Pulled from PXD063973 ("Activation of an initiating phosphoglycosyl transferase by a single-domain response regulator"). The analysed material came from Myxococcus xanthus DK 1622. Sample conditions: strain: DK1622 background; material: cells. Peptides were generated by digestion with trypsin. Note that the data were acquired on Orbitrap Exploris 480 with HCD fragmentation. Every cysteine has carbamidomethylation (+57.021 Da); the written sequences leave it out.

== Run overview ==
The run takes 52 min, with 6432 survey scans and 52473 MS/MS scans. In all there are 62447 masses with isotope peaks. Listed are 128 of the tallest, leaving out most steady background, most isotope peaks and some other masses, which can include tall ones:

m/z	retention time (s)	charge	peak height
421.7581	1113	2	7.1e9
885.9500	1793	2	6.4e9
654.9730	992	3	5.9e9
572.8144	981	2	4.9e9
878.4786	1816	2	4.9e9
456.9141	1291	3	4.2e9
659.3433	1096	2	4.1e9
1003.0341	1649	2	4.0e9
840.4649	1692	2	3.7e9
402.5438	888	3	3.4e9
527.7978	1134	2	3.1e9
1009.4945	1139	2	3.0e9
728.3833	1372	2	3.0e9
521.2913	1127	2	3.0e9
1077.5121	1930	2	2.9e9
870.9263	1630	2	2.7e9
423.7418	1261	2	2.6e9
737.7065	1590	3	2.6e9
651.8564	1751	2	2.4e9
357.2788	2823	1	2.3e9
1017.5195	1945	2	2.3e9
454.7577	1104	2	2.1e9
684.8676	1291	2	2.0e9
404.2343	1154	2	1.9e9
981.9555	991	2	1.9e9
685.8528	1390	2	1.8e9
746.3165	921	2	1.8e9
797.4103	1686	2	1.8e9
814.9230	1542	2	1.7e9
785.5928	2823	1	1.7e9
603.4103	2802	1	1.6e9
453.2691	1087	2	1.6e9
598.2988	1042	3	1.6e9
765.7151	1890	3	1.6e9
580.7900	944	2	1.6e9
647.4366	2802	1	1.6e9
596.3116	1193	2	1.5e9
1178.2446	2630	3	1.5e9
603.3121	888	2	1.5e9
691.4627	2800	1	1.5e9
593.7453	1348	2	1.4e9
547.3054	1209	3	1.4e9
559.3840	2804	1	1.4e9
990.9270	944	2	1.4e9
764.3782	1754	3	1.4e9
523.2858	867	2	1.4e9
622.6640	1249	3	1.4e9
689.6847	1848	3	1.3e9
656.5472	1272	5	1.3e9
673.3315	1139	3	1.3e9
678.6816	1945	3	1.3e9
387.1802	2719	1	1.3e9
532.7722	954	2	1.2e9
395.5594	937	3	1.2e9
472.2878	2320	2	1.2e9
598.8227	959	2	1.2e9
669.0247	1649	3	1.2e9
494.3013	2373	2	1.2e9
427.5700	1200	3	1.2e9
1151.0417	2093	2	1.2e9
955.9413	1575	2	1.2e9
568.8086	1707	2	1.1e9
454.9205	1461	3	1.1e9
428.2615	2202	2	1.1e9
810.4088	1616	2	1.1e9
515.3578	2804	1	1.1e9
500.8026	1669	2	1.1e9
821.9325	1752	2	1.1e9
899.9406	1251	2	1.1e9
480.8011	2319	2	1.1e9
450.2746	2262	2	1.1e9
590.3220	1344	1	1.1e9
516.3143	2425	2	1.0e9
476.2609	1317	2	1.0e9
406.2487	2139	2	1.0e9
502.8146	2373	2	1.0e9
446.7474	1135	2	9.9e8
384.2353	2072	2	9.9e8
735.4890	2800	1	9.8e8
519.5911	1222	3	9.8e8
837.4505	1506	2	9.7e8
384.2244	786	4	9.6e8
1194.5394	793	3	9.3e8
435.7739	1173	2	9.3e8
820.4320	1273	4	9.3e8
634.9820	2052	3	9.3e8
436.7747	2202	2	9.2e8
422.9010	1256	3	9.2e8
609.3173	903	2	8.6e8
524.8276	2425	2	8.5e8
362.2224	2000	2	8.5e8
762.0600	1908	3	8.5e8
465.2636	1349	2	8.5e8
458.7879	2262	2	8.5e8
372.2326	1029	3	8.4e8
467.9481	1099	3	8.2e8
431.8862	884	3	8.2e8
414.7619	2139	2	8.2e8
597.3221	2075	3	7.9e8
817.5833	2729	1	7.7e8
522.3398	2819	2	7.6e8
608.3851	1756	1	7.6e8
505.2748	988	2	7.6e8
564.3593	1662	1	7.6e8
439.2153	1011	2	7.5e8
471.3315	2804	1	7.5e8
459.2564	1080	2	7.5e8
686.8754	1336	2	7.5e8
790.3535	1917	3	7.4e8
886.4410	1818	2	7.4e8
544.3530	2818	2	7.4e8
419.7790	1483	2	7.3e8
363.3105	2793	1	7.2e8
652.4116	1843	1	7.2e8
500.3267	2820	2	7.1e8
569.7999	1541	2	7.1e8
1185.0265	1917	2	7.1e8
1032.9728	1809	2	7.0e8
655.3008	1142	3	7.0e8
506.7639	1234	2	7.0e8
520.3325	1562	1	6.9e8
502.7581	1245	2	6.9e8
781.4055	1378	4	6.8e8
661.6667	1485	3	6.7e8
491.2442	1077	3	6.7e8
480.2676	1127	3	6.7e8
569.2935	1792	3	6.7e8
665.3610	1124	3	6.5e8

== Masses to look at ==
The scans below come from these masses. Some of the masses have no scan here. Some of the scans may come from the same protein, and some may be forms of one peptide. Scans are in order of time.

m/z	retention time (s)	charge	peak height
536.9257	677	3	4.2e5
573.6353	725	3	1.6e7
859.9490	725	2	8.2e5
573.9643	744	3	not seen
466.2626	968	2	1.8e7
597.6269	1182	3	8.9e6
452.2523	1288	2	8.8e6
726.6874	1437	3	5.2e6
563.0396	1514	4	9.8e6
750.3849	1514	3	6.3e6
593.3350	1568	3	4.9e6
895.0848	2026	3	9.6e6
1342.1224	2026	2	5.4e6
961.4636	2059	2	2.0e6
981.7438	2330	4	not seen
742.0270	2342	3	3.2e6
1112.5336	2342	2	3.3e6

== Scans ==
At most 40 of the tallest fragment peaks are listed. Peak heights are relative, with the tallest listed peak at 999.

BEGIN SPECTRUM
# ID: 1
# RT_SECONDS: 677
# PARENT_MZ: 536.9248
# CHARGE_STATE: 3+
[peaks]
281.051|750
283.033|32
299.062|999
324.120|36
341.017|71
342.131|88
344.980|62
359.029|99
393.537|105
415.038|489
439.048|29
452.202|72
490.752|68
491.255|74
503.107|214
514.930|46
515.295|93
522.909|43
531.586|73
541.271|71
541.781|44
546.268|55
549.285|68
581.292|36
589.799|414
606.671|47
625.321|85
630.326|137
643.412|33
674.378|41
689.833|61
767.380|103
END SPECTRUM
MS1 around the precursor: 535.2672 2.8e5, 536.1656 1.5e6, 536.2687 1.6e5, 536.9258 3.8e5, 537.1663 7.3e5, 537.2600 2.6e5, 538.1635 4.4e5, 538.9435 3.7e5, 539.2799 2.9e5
Best match: ETEAPTGGVHPDAATR (0.90)
Protein: histidine kinase (MXAN_6734, Q1CXM2)
Matched peaks: 342.13 -> b3-H2O+; 490.75 -> y10++; 491.26 -> y10++ M+1; 541.27 -> y11++; 581.29 -> y12-NH3++; 589.80 -> y12++; 625.32 -> y13++; 630.33 -> y6+; 689.83 -> y14++; 767.38 -> y7+

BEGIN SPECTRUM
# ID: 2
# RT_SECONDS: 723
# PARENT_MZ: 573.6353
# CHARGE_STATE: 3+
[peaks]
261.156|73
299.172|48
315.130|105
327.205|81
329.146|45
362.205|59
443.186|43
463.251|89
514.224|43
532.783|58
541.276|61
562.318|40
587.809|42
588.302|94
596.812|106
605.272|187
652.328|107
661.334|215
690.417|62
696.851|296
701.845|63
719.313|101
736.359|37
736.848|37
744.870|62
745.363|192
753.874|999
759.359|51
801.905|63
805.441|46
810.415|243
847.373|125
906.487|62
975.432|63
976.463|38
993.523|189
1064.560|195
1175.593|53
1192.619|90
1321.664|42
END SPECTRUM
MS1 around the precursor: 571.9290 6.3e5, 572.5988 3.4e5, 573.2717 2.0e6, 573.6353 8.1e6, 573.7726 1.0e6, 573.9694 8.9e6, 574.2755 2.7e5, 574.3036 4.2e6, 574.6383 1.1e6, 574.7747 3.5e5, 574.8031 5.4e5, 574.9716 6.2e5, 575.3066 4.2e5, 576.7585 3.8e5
Best match: VLNAEQASTDKVTTNK (0.99)
Protein: DNA topoisomerase (ATP-hydrolyzing) (MXAN_2483, Q1D9H0)
Matched peaks: 261.16 -> y2+; 315.13 -> int NAE; 327.21 -> b3+; 329.15 -> int AEQ; 362.21 -> y3+; 443.19 -> int NAEQ; 463.25 -> y4+; 532.78 -> y10++; 562.32 -> y5+; 587.81 -> y11-H2O++; 588.30 -> y11-NH3++; 596.81 -> y11++; 652.33 -> y12-H2O++; 661.33 -> y12++; 690.42 -> y6+; 696.85 -> y13++; 744.87 -> y14-H2O++; 745.36 -> y14-NH3++; 753.87 -> y14++; 801.91 -> y15-NH3++; 805.44 -> y7+; 810.42 -> y15++; 906.49 -> y8+; 993.52 -> y9+; 1064.56 -> y10+; 1175.59 -> y11-NH3+; 1192.62 -> y11+; 1321.66 -> y12+
Apparently also in the isolation window: GLGAGANPEM[+15.9949]GR (2+), giving 299.17 -> b4+; 541.28 -> b7+; 605.27 -> y5+; 719.31 -> y6+; 847.37 -> y8+; 975.43 -> y10+

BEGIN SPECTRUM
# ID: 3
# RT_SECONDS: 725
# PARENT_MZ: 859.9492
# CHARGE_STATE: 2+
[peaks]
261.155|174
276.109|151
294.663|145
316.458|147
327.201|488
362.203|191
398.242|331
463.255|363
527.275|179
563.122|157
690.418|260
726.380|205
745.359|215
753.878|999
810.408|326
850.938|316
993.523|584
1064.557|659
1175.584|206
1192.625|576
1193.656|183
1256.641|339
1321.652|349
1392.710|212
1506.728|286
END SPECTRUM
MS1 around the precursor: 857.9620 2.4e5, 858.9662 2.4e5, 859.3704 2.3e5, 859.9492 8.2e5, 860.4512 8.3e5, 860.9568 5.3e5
The same neutral mass as scan 2, in a different charge state and at about the same time. The peaks in common include scan 2's y4+, y6+, y9+, y10+, y11+, y12+, y14++ and y15++.
Best match: VLNAEQASTDKVTTNK (0.99)
Protein: DNA topoisomerase (ATP-hydrolyzing) (MXAN_2483, Q1D9H0)
Matched peaks: 261.16 -> y2+; 327.20 -> b3+; 362.20 -> y3+; 398.24 -> b4+; 463.26 -> y4+; 527.28 -> b5+; 690.42 -> y6+; 726.38 -> b7+; 745.36 -> y14-NH3++; 753.88 -> y14++; 810.41 -> y15++; 850.94 -> parent-H2O++; 993.52 -> y9+; 1064.56 -> y10+; 1175.58 -> y11-NH3+; 1192.63 -> y11+; 1256.64 -> b12+; 1321.65 -> y12+; 1392.71 -> y13+; 1506.73 -> y14+

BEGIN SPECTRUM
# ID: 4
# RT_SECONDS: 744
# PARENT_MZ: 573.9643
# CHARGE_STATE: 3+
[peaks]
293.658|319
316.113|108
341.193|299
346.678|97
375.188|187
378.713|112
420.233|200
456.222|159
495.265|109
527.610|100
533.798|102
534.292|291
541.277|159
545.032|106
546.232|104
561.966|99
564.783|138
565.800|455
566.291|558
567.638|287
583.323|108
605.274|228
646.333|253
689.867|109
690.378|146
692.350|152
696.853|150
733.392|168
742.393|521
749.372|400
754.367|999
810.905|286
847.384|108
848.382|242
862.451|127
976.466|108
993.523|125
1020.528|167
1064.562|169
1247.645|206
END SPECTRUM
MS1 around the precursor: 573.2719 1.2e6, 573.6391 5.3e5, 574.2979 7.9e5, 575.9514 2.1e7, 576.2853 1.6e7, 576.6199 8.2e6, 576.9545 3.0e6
Compared with scan 2, the neutral mass is about 0.99 Da heavier. The peaks in common include scan 2's y9+, y10+ and y13++. Shifted by that mass, divided by the ion's charge: scan 2's y14++ to 754.37, y15++ to 810.91.
Best match: VLN[+0.9840]AEQASTDKVTTNK (0.90)
Protein: DNA topoisomerase (ATP-hydrolyzing) (MXAN_2483, Q1D9H0)
Matched peaks: 696.85 -> y13++; 754.37 -> y14++; 810.91 -> y15++; 993.52 -> y9+; 1064.56 -> y10+

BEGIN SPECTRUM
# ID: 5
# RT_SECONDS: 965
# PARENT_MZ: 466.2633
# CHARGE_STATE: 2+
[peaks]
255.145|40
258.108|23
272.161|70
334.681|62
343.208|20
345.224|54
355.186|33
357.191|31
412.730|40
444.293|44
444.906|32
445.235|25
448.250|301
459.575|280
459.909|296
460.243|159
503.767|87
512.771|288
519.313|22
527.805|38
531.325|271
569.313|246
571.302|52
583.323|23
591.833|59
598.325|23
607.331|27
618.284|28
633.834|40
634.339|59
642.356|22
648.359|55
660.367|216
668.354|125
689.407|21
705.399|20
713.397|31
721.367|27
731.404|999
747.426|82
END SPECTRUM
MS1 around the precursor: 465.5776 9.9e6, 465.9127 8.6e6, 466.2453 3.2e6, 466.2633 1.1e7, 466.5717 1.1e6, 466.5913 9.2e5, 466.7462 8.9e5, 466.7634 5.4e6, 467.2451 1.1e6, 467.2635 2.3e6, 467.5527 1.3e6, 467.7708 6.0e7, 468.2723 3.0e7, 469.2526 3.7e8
Best match: SIAESVVAR (0.99)
Protein: DNA topoisomerase (ATP-hydrolyzing) (MXAN_2483, Q1D9H0)
Matched peaks: 272.16 -> b3+; 345.22 -> y3+; 444.29 -> y4+; 531.33 -> y5+; 642.36 -> y6-H2O+; 660.37 -> y6+; 668.35 -> b7-H2O+; 713.40 -> y7-H2O+; 731.40 -> y7+

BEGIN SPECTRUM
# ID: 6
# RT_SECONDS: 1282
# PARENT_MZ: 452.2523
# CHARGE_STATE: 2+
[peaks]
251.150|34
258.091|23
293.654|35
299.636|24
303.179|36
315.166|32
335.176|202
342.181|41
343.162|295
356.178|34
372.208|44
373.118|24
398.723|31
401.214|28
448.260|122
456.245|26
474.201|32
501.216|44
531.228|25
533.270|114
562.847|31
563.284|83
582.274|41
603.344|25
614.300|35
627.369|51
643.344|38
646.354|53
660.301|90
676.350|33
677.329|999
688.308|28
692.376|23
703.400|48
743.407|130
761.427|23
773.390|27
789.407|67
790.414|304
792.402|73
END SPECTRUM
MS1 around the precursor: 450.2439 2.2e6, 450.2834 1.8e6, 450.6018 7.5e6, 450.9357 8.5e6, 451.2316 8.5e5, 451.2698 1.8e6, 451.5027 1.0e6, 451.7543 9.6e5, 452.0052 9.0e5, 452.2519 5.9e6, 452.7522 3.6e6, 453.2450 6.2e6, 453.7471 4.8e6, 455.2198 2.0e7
Best match: LINDLMGK (0.99)
Protein: DNA topoisomerase (ATP-hydrolyzing) (MXAN_2483, Q1D9H0)
Matched peaks: 335.18 -> y3+; 343.16 -> int IND; 448.26 -> y4+; 456.25 -> b4+; 474.20 -> int NDLM; 563.28 -> y5+; 660.30 -> y6-NH3+; 677.33 -> y6+; 773.39 -> y7-NH3+; 790.41 -> y7+

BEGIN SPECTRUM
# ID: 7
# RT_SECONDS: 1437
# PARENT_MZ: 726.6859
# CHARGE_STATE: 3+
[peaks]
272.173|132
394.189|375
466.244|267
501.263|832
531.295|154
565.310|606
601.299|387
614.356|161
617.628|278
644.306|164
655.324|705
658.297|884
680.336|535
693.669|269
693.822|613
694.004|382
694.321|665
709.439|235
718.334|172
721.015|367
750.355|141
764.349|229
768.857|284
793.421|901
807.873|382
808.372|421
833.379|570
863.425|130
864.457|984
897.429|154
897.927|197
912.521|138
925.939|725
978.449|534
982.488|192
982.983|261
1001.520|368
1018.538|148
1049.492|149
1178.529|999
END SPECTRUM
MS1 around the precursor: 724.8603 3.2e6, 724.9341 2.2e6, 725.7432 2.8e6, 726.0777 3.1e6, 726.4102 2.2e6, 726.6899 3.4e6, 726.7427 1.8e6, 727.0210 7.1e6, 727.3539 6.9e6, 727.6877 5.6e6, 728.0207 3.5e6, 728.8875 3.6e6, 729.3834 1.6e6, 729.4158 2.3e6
Best match: VDIGKETYWALDEPDRDR (0.90)
Protein: DNA topoisomerase (ATP-hydrolyzing) (MXAN_2483, Q1D9H0)
Matched peaks: 394.19 -> y6++; 617.63 -> y15+++; 655.32 -> y16+++; 693.67 -> y17+++; 694.00 -> y17+++ M+1; 718.33 -> y11++; 721.02 -> parent-NH3+++; 768.86 -> y12++; 833.38 -> y13++; 897.43 -> y14++; 897.93 -> y14++ M+1; 925.94 -> y15++; 982.49 -> y16++; 982.98 -> y16++ M+1

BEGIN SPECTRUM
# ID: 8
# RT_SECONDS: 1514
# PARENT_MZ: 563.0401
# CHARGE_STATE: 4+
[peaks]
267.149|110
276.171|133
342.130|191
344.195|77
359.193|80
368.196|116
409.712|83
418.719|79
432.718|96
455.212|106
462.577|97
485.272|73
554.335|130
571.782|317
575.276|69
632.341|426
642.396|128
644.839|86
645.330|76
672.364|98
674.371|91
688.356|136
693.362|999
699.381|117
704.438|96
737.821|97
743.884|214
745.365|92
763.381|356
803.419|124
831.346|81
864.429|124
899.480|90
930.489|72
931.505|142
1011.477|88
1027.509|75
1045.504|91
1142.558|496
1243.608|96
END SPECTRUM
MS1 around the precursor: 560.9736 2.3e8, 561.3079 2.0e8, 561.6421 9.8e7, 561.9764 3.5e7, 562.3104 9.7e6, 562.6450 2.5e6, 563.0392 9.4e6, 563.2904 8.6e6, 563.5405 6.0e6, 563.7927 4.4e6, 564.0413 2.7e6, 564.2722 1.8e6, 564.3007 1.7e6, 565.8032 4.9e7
Best match: FKGLGEMTPDELKETTLDPK (0.90)
Protein: DNA topoisomerase (ATP-hydrolyzing) (MXAN_2483, Q1D9H0)
Matched peaks: 276.17 -> b2+; 342.13 -> int PDE; 359.19 -> y3+; 432.72 -> b8++; 455.21 -> int PDEL; 462.58 -> y12+++; 632.34 -> b6+; 644.84 -> y11++; 674.37 -> y6+; 693.36 -> y12++; 743.88 -> y13++; 745.37 -> b7-H2O+; 763.38 -> b7+; 803.42 -> y7+; 864.43 -> b8+; 931.51 -> y8+

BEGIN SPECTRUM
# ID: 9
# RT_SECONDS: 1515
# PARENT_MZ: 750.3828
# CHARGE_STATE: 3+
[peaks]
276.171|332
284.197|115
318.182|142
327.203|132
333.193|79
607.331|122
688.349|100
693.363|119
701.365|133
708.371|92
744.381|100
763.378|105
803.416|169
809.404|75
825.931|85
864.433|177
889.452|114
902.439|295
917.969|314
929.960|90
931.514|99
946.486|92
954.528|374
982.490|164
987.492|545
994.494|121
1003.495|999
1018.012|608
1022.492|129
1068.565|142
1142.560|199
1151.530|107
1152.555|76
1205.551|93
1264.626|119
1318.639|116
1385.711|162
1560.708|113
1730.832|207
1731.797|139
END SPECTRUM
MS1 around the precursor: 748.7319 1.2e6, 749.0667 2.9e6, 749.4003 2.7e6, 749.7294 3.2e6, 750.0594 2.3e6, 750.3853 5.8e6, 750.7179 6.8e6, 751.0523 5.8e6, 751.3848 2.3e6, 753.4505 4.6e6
The same neutral mass as scan 8, in a different charge state and at about the same time. Recurring here: that scan's b2+, b7+, b8+, y7+, y8+ and y12++.
Best match: FKGLGEMTPDELKETTLDPK (0.99)
Protein: DNA topoisomerase (ATP-hydrolyzing) (MXAN_2483, Q1D9H0)
Matched peaks: 276.17 -> b2+; 333.19 -> b3+; 693.36 -> y12++; 701.37 -> y19+++; 744.38 -> parent-H2O+++; 763.38 -> b7+; 803.42 -> y7+; 809.40 -> y14++; 864.43 -> b8+; 902.44 -> y16++; 931.51 -> y8+; 987.49 -> y18++; 994.49 -> b18-H2O++; 1003.50 -> b18++; 1205.55 -> b11+; 1318.64 -> b12+; 1385.71 -> y12+

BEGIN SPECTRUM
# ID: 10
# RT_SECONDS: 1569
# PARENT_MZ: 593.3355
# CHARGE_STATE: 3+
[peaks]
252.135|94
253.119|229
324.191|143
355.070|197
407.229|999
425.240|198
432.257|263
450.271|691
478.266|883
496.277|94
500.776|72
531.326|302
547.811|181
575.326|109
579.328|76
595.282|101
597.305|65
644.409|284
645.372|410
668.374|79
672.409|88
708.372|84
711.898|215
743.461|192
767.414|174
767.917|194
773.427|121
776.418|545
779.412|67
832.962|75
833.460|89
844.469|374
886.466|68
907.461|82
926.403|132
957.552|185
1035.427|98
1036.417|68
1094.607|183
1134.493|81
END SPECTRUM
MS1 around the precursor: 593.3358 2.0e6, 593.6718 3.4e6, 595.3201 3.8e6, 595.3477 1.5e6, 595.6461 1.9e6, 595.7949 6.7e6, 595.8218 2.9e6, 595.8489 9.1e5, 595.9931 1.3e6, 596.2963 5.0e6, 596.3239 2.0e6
Best match: LIESGAIHIAQPPLYR (0.99)
Protein: DNA topoisomerase (ATP-hydrolyzing) (MXAN_2483, Q1D9H0)
Matched peaks: 425.24 -> b4-H2O+; 547.81 -> y9++; 645.37 -> y5+; 668.37 -> y12++; 711.90 -> y13++; 767.41 -> y14-H2O++; 767.92 -> y14-NH3++; 773.43 -> y6+; 776.42 -> y14++; 832.96 -> y15++; 833.46 -> y15++ M+1; 844.47 -> y7+; 957.55 -> y8+; 1094.61 -> y9+

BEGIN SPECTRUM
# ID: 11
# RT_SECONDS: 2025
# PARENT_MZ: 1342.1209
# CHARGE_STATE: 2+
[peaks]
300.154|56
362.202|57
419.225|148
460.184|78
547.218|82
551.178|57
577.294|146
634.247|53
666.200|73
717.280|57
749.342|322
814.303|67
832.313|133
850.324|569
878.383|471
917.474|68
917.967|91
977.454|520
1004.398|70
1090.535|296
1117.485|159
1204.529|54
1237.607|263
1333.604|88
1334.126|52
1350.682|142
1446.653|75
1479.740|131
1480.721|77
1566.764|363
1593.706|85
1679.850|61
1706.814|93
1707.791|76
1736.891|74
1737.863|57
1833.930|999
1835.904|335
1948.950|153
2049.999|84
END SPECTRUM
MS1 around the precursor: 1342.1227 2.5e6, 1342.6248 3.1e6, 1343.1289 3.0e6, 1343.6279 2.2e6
Best match: LADCSSTDPGLSELFIVEGDSAGGSAK (0.99)
Protein: DNA topoisomerase (ATP-hydrolyzing) (MXAN_2483, Q1D9H0)
Matched peaks: 300.15 -> b3+; 362.20 -> y4+; 419.23 -> y5+; 460.18 -> b4+; 547.22 -> b5+; 577.29 -> y7+; 634.25 -> b6+; 717.28 -> b7-H2O+; 749.34 -> y9+; 832.31 -> b8-H2O+; 850.32 -> b8+; 878.38 -> y10+; 917.47 -> y19++; 977.45 -> y11+; 1004.40 -> b10+; 1090.54 -> y12+; 1117.49 -> b11+; 1204.53 -> b12+; 1237.61 -> y13+; 1333.60 -> parent-NH3++; 1350.68 -> y14+; 1446.65 -> b14+; 1479.74 -> y15+; 1566.76 -> y16+; 1593.71 -> b15+; 1679.85 -> y17+; 1706.81 -> b16+; 1736.89 -> y18+; 1833.93 -> y19+; 1948.95 -> y20+; 2050.00 -> y21+

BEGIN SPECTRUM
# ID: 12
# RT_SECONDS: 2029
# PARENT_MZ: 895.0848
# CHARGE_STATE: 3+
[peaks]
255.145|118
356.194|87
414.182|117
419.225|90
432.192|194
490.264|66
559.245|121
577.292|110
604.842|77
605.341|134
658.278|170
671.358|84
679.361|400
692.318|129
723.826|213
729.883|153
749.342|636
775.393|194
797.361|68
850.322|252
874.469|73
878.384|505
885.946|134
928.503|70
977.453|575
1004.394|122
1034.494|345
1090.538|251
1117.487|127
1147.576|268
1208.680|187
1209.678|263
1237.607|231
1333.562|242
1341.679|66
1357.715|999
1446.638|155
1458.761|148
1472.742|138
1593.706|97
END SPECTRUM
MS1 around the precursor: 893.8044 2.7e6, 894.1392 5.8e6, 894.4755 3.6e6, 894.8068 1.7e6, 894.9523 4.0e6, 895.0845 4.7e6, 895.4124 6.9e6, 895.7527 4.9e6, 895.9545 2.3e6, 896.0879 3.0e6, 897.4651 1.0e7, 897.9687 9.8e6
The same neutral mass as scan 11, in a different charge state and at about the same time. Shared peaks include scan 11's b15+, y5+, y7+, y9+, y10+, y11+, y12+ and y13+.
Best match: LADCSSTDPGLSELFIVEGDSAGGSAK (0.99)
Protein: DNA topoisomerase (ATP-hydrolyzing) (MXAN_2483, Q1D9H0)
Matched peaks: 419.23 -> y5+; 490.26 -> y6+; 577.29 -> y7+; 692.32 -> y8+; 749.34 -> y9+; 850.32 -> b8+; 878.38 -> y10+; 977.45 -> y11+; 1004.39 -> b10+; 1090.54 -> y12+; 1117.49 -> b11+; 1237.61 -> y13+; 1333.56 -> b13+; 1446.64 -> b14+; 1593.71 -> b15+

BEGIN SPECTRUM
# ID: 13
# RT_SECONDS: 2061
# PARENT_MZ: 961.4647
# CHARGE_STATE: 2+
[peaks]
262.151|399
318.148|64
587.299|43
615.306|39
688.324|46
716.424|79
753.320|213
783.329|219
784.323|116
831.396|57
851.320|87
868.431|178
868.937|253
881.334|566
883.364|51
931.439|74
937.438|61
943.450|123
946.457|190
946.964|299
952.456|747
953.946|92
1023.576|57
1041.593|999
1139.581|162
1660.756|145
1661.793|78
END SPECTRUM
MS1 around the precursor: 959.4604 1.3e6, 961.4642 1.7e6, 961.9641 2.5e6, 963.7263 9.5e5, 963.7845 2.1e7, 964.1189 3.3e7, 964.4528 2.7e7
Best match: no reliable match

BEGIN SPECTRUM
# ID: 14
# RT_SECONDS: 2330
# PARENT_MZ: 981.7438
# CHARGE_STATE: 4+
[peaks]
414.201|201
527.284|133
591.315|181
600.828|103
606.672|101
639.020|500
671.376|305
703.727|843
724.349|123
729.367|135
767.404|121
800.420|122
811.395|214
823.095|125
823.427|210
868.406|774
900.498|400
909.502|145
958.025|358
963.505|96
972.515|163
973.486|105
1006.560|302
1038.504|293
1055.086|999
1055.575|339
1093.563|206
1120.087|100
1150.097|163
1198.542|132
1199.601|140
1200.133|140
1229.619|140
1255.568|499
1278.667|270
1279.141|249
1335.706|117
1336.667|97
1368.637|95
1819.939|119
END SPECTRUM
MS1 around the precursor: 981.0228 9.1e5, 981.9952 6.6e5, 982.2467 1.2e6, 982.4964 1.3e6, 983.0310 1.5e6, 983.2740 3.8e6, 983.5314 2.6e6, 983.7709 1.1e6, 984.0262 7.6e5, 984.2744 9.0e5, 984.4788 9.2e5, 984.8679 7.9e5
Best match: VLNAEQASTDKVTTNKELQDIVSALGCGIGSDFDISK (0.90)
Protein: DNA topoisomerase (ATP-hydrolyzing) (MXAN_2483, Q1D9H0)
Matched peaks: 527.28 -> b5+; 591.32 -> y5-H2O+; 724.35 -> y6+; 729.37 -> b20+++; 811.40 -> y7+; 868.41 -> y8+; 963.51 -> b18-NH3++; 1038.50 -> y10+; 1093.56 -> b20++; 1150.10 -> b21++; 1198.54 -> y11+; 1255.57 -> y12+; 1278.67 -> b24++; 1368.64 -> y13+

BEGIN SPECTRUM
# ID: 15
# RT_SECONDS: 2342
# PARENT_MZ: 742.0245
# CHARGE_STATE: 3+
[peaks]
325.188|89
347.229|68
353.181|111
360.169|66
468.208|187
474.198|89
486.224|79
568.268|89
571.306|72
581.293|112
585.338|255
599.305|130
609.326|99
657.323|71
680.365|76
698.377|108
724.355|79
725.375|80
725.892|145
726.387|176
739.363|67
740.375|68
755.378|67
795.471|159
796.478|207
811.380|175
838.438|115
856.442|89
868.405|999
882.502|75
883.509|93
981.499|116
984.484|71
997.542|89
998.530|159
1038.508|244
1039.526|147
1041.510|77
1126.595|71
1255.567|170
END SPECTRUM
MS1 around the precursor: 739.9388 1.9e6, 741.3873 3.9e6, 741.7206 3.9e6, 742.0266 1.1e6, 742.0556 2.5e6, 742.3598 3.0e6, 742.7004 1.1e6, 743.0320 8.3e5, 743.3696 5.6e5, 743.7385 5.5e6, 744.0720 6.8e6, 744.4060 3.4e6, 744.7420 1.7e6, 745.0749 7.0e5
Relative to scan 14, this peptide measures about 1699.89 Da lighter. The peaks in common include that scan's y6+, y7+, y8+, y10+ and y12+.
Best match: ELQDIVSALGCGIGSDFDISK (0.90)
Protein: DNA topoisomerase (ATP-hydrolyzing) (MXAN_2483, Q1D9H0)
Matched peaks: 347.23 -> y3+; 353.18 -> b3-H2O+; 468.21 -> b4-H2O+; 486.22 -> b4+; 571.31 -> a5+; 581.29 -> b5-H2O+; 599.31 -> b5+; 609.33 -> y5+; 680.37 -> b6-H2O+; 698.38 -> b6+; 724.36 -> y6+; 811.38 -> y7+; 838.44 -> b8-H2O+; 856.44 -> b8+; 868.41 -> y8+; 981.50 -> y9+; 1038.51 -> y10+; 1039.53 -> y20-NH3++; 1255.57 -> y12+

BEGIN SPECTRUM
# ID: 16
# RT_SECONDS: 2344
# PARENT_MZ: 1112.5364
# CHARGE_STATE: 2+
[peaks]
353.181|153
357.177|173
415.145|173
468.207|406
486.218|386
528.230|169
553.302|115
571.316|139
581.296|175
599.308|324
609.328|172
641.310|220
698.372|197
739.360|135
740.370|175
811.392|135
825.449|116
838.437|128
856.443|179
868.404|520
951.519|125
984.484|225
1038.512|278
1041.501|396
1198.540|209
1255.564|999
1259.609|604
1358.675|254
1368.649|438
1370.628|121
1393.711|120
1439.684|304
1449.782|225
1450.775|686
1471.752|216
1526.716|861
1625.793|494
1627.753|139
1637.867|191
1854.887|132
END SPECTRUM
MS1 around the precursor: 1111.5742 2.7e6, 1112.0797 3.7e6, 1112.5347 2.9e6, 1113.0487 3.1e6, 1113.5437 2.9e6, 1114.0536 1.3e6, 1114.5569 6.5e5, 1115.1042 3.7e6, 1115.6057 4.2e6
Same neutral mass as scan 15, at another charge and at about the same time. Shared peaks include scan 15's b5+, b6+, b8+, y5+, y7+, y8+, y10+ and y12+.
Best match: ELQDIVSALGCGIGSDFDISK (0.90)
Protein: DNA topoisomerase (ATP-hydrolyzing) (MXAN_2483, Q1D9H0)
Matched peaks: 353.18 -> b3-H2O+; 357.18 -> int LQD; 468.21 -> b4-H2O+; 486.22 -> b4+; 581.30 -> b5-H2O+; 599.31 -> b5+; 609.33 -> y5+; 698.37 -> b6+; 811.39 -> y7+; 838.44 -> b8-H2O+; 856.44 -> b8+; 868.40 -> y8+; 951.52 -> b9-H2O+; 1038.51 -> y10+; 1198.54 -> y11+; 1255.56 -> y12+; 1368.65 -> y13+; 1439.68 -> y14+; 1526.72 -> y15+; 1625.79 -> y16+
Apparently also in the isolation window: LLPDSDILVFAGPGVEYYTR (2+), giving 984.48 -> y8+; 1041.50 -> y9+; 1259.61 -> y11+; 1358.68 -> y12+; 1471.75 -> y13+

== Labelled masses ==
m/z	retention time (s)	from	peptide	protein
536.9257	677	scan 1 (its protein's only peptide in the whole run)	ETEAPTGGVHPDAATR	histidine kinase (Q1CXM2) (rests on one peptide)
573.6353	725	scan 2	VLNAEQASTDKVTTNK	DNA topoisomerase (ATP-hydrolyzing) (Q1D9H0)
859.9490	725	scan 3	VLNAEQASTDKVTTNK	DNA topoisomerase (ATP-hydrolyzing) (Q1D9H0)
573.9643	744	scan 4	VLN[+0.9840]AEQASTDKVTTNK	DNA topoisomerase (ATP-hydrolyzing) (Q1D9H0)
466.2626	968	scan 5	SIAESVVAR	DNA topoisomerase (ATP-hydrolyzing) (Q1D9H0)
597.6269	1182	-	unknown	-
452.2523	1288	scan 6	LINDLMGK	DNA topoisomerase (ATP-hydrolyzing) (Q1D9H0)
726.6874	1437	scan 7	VDIGKETYWALDEPDRDR	DNA topoisomerase (ATP-hydrolyzing) (Q1D9H0)
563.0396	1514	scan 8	FKGLGEMTPDELKETTLDPK	DNA topoisomerase (ATP-hydrolyzing) (Q1D9H0)
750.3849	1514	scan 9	FKGLGEMTPDELKETTLDPK	DNA topoisomerase (ATP-hydrolyzing) (Q1D9H0)
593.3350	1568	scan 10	LIESGAIHIAQPPLYR	DNA topoisomerase (ATP-hydrolyzing) (Q1D9H0)
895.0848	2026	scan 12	LADCSSTDPGLSELFIVEGDSAGGSAK	DNA topoisomerase (ATP-hydrolyzing) (Q1D9H0)
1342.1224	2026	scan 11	LADCSSTDPGLSELFIVEGDSAGGSAK	DNA topoisomerase (ATP-hydrolyzing) (Q1D9H0)
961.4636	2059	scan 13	unknown	-
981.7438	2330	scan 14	VLNAEQASTDKVTTNKELQDIVSALGCGIGSDFDISK	DNA topoisomerase (ATP-hydrolyzing) (Q1D9H0)
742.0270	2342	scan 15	ELQDIVSALGCGIGSDFDISK	DNA topoisomerase (ATP-hydrolyzing) (Q1D9H0)
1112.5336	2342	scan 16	ELQDIVSALGCGIGSDFDISK	DNA topoisomerase (ATP-hydrolyzing) (Q1D9H0)

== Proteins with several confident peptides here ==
- Scans 2, 3, 4, 5, 6, 7, 8, 9, 10, 11, 12, 14, 15 and 16: 9 peptides of DNA topoisomerase (ATP-hydrolyzing) (MXAN_2483, Q1D9H0). These scans cover residues 373-381, 415-441, 458-494, 528-561, 578-597 and 615-622 of its 643 residues.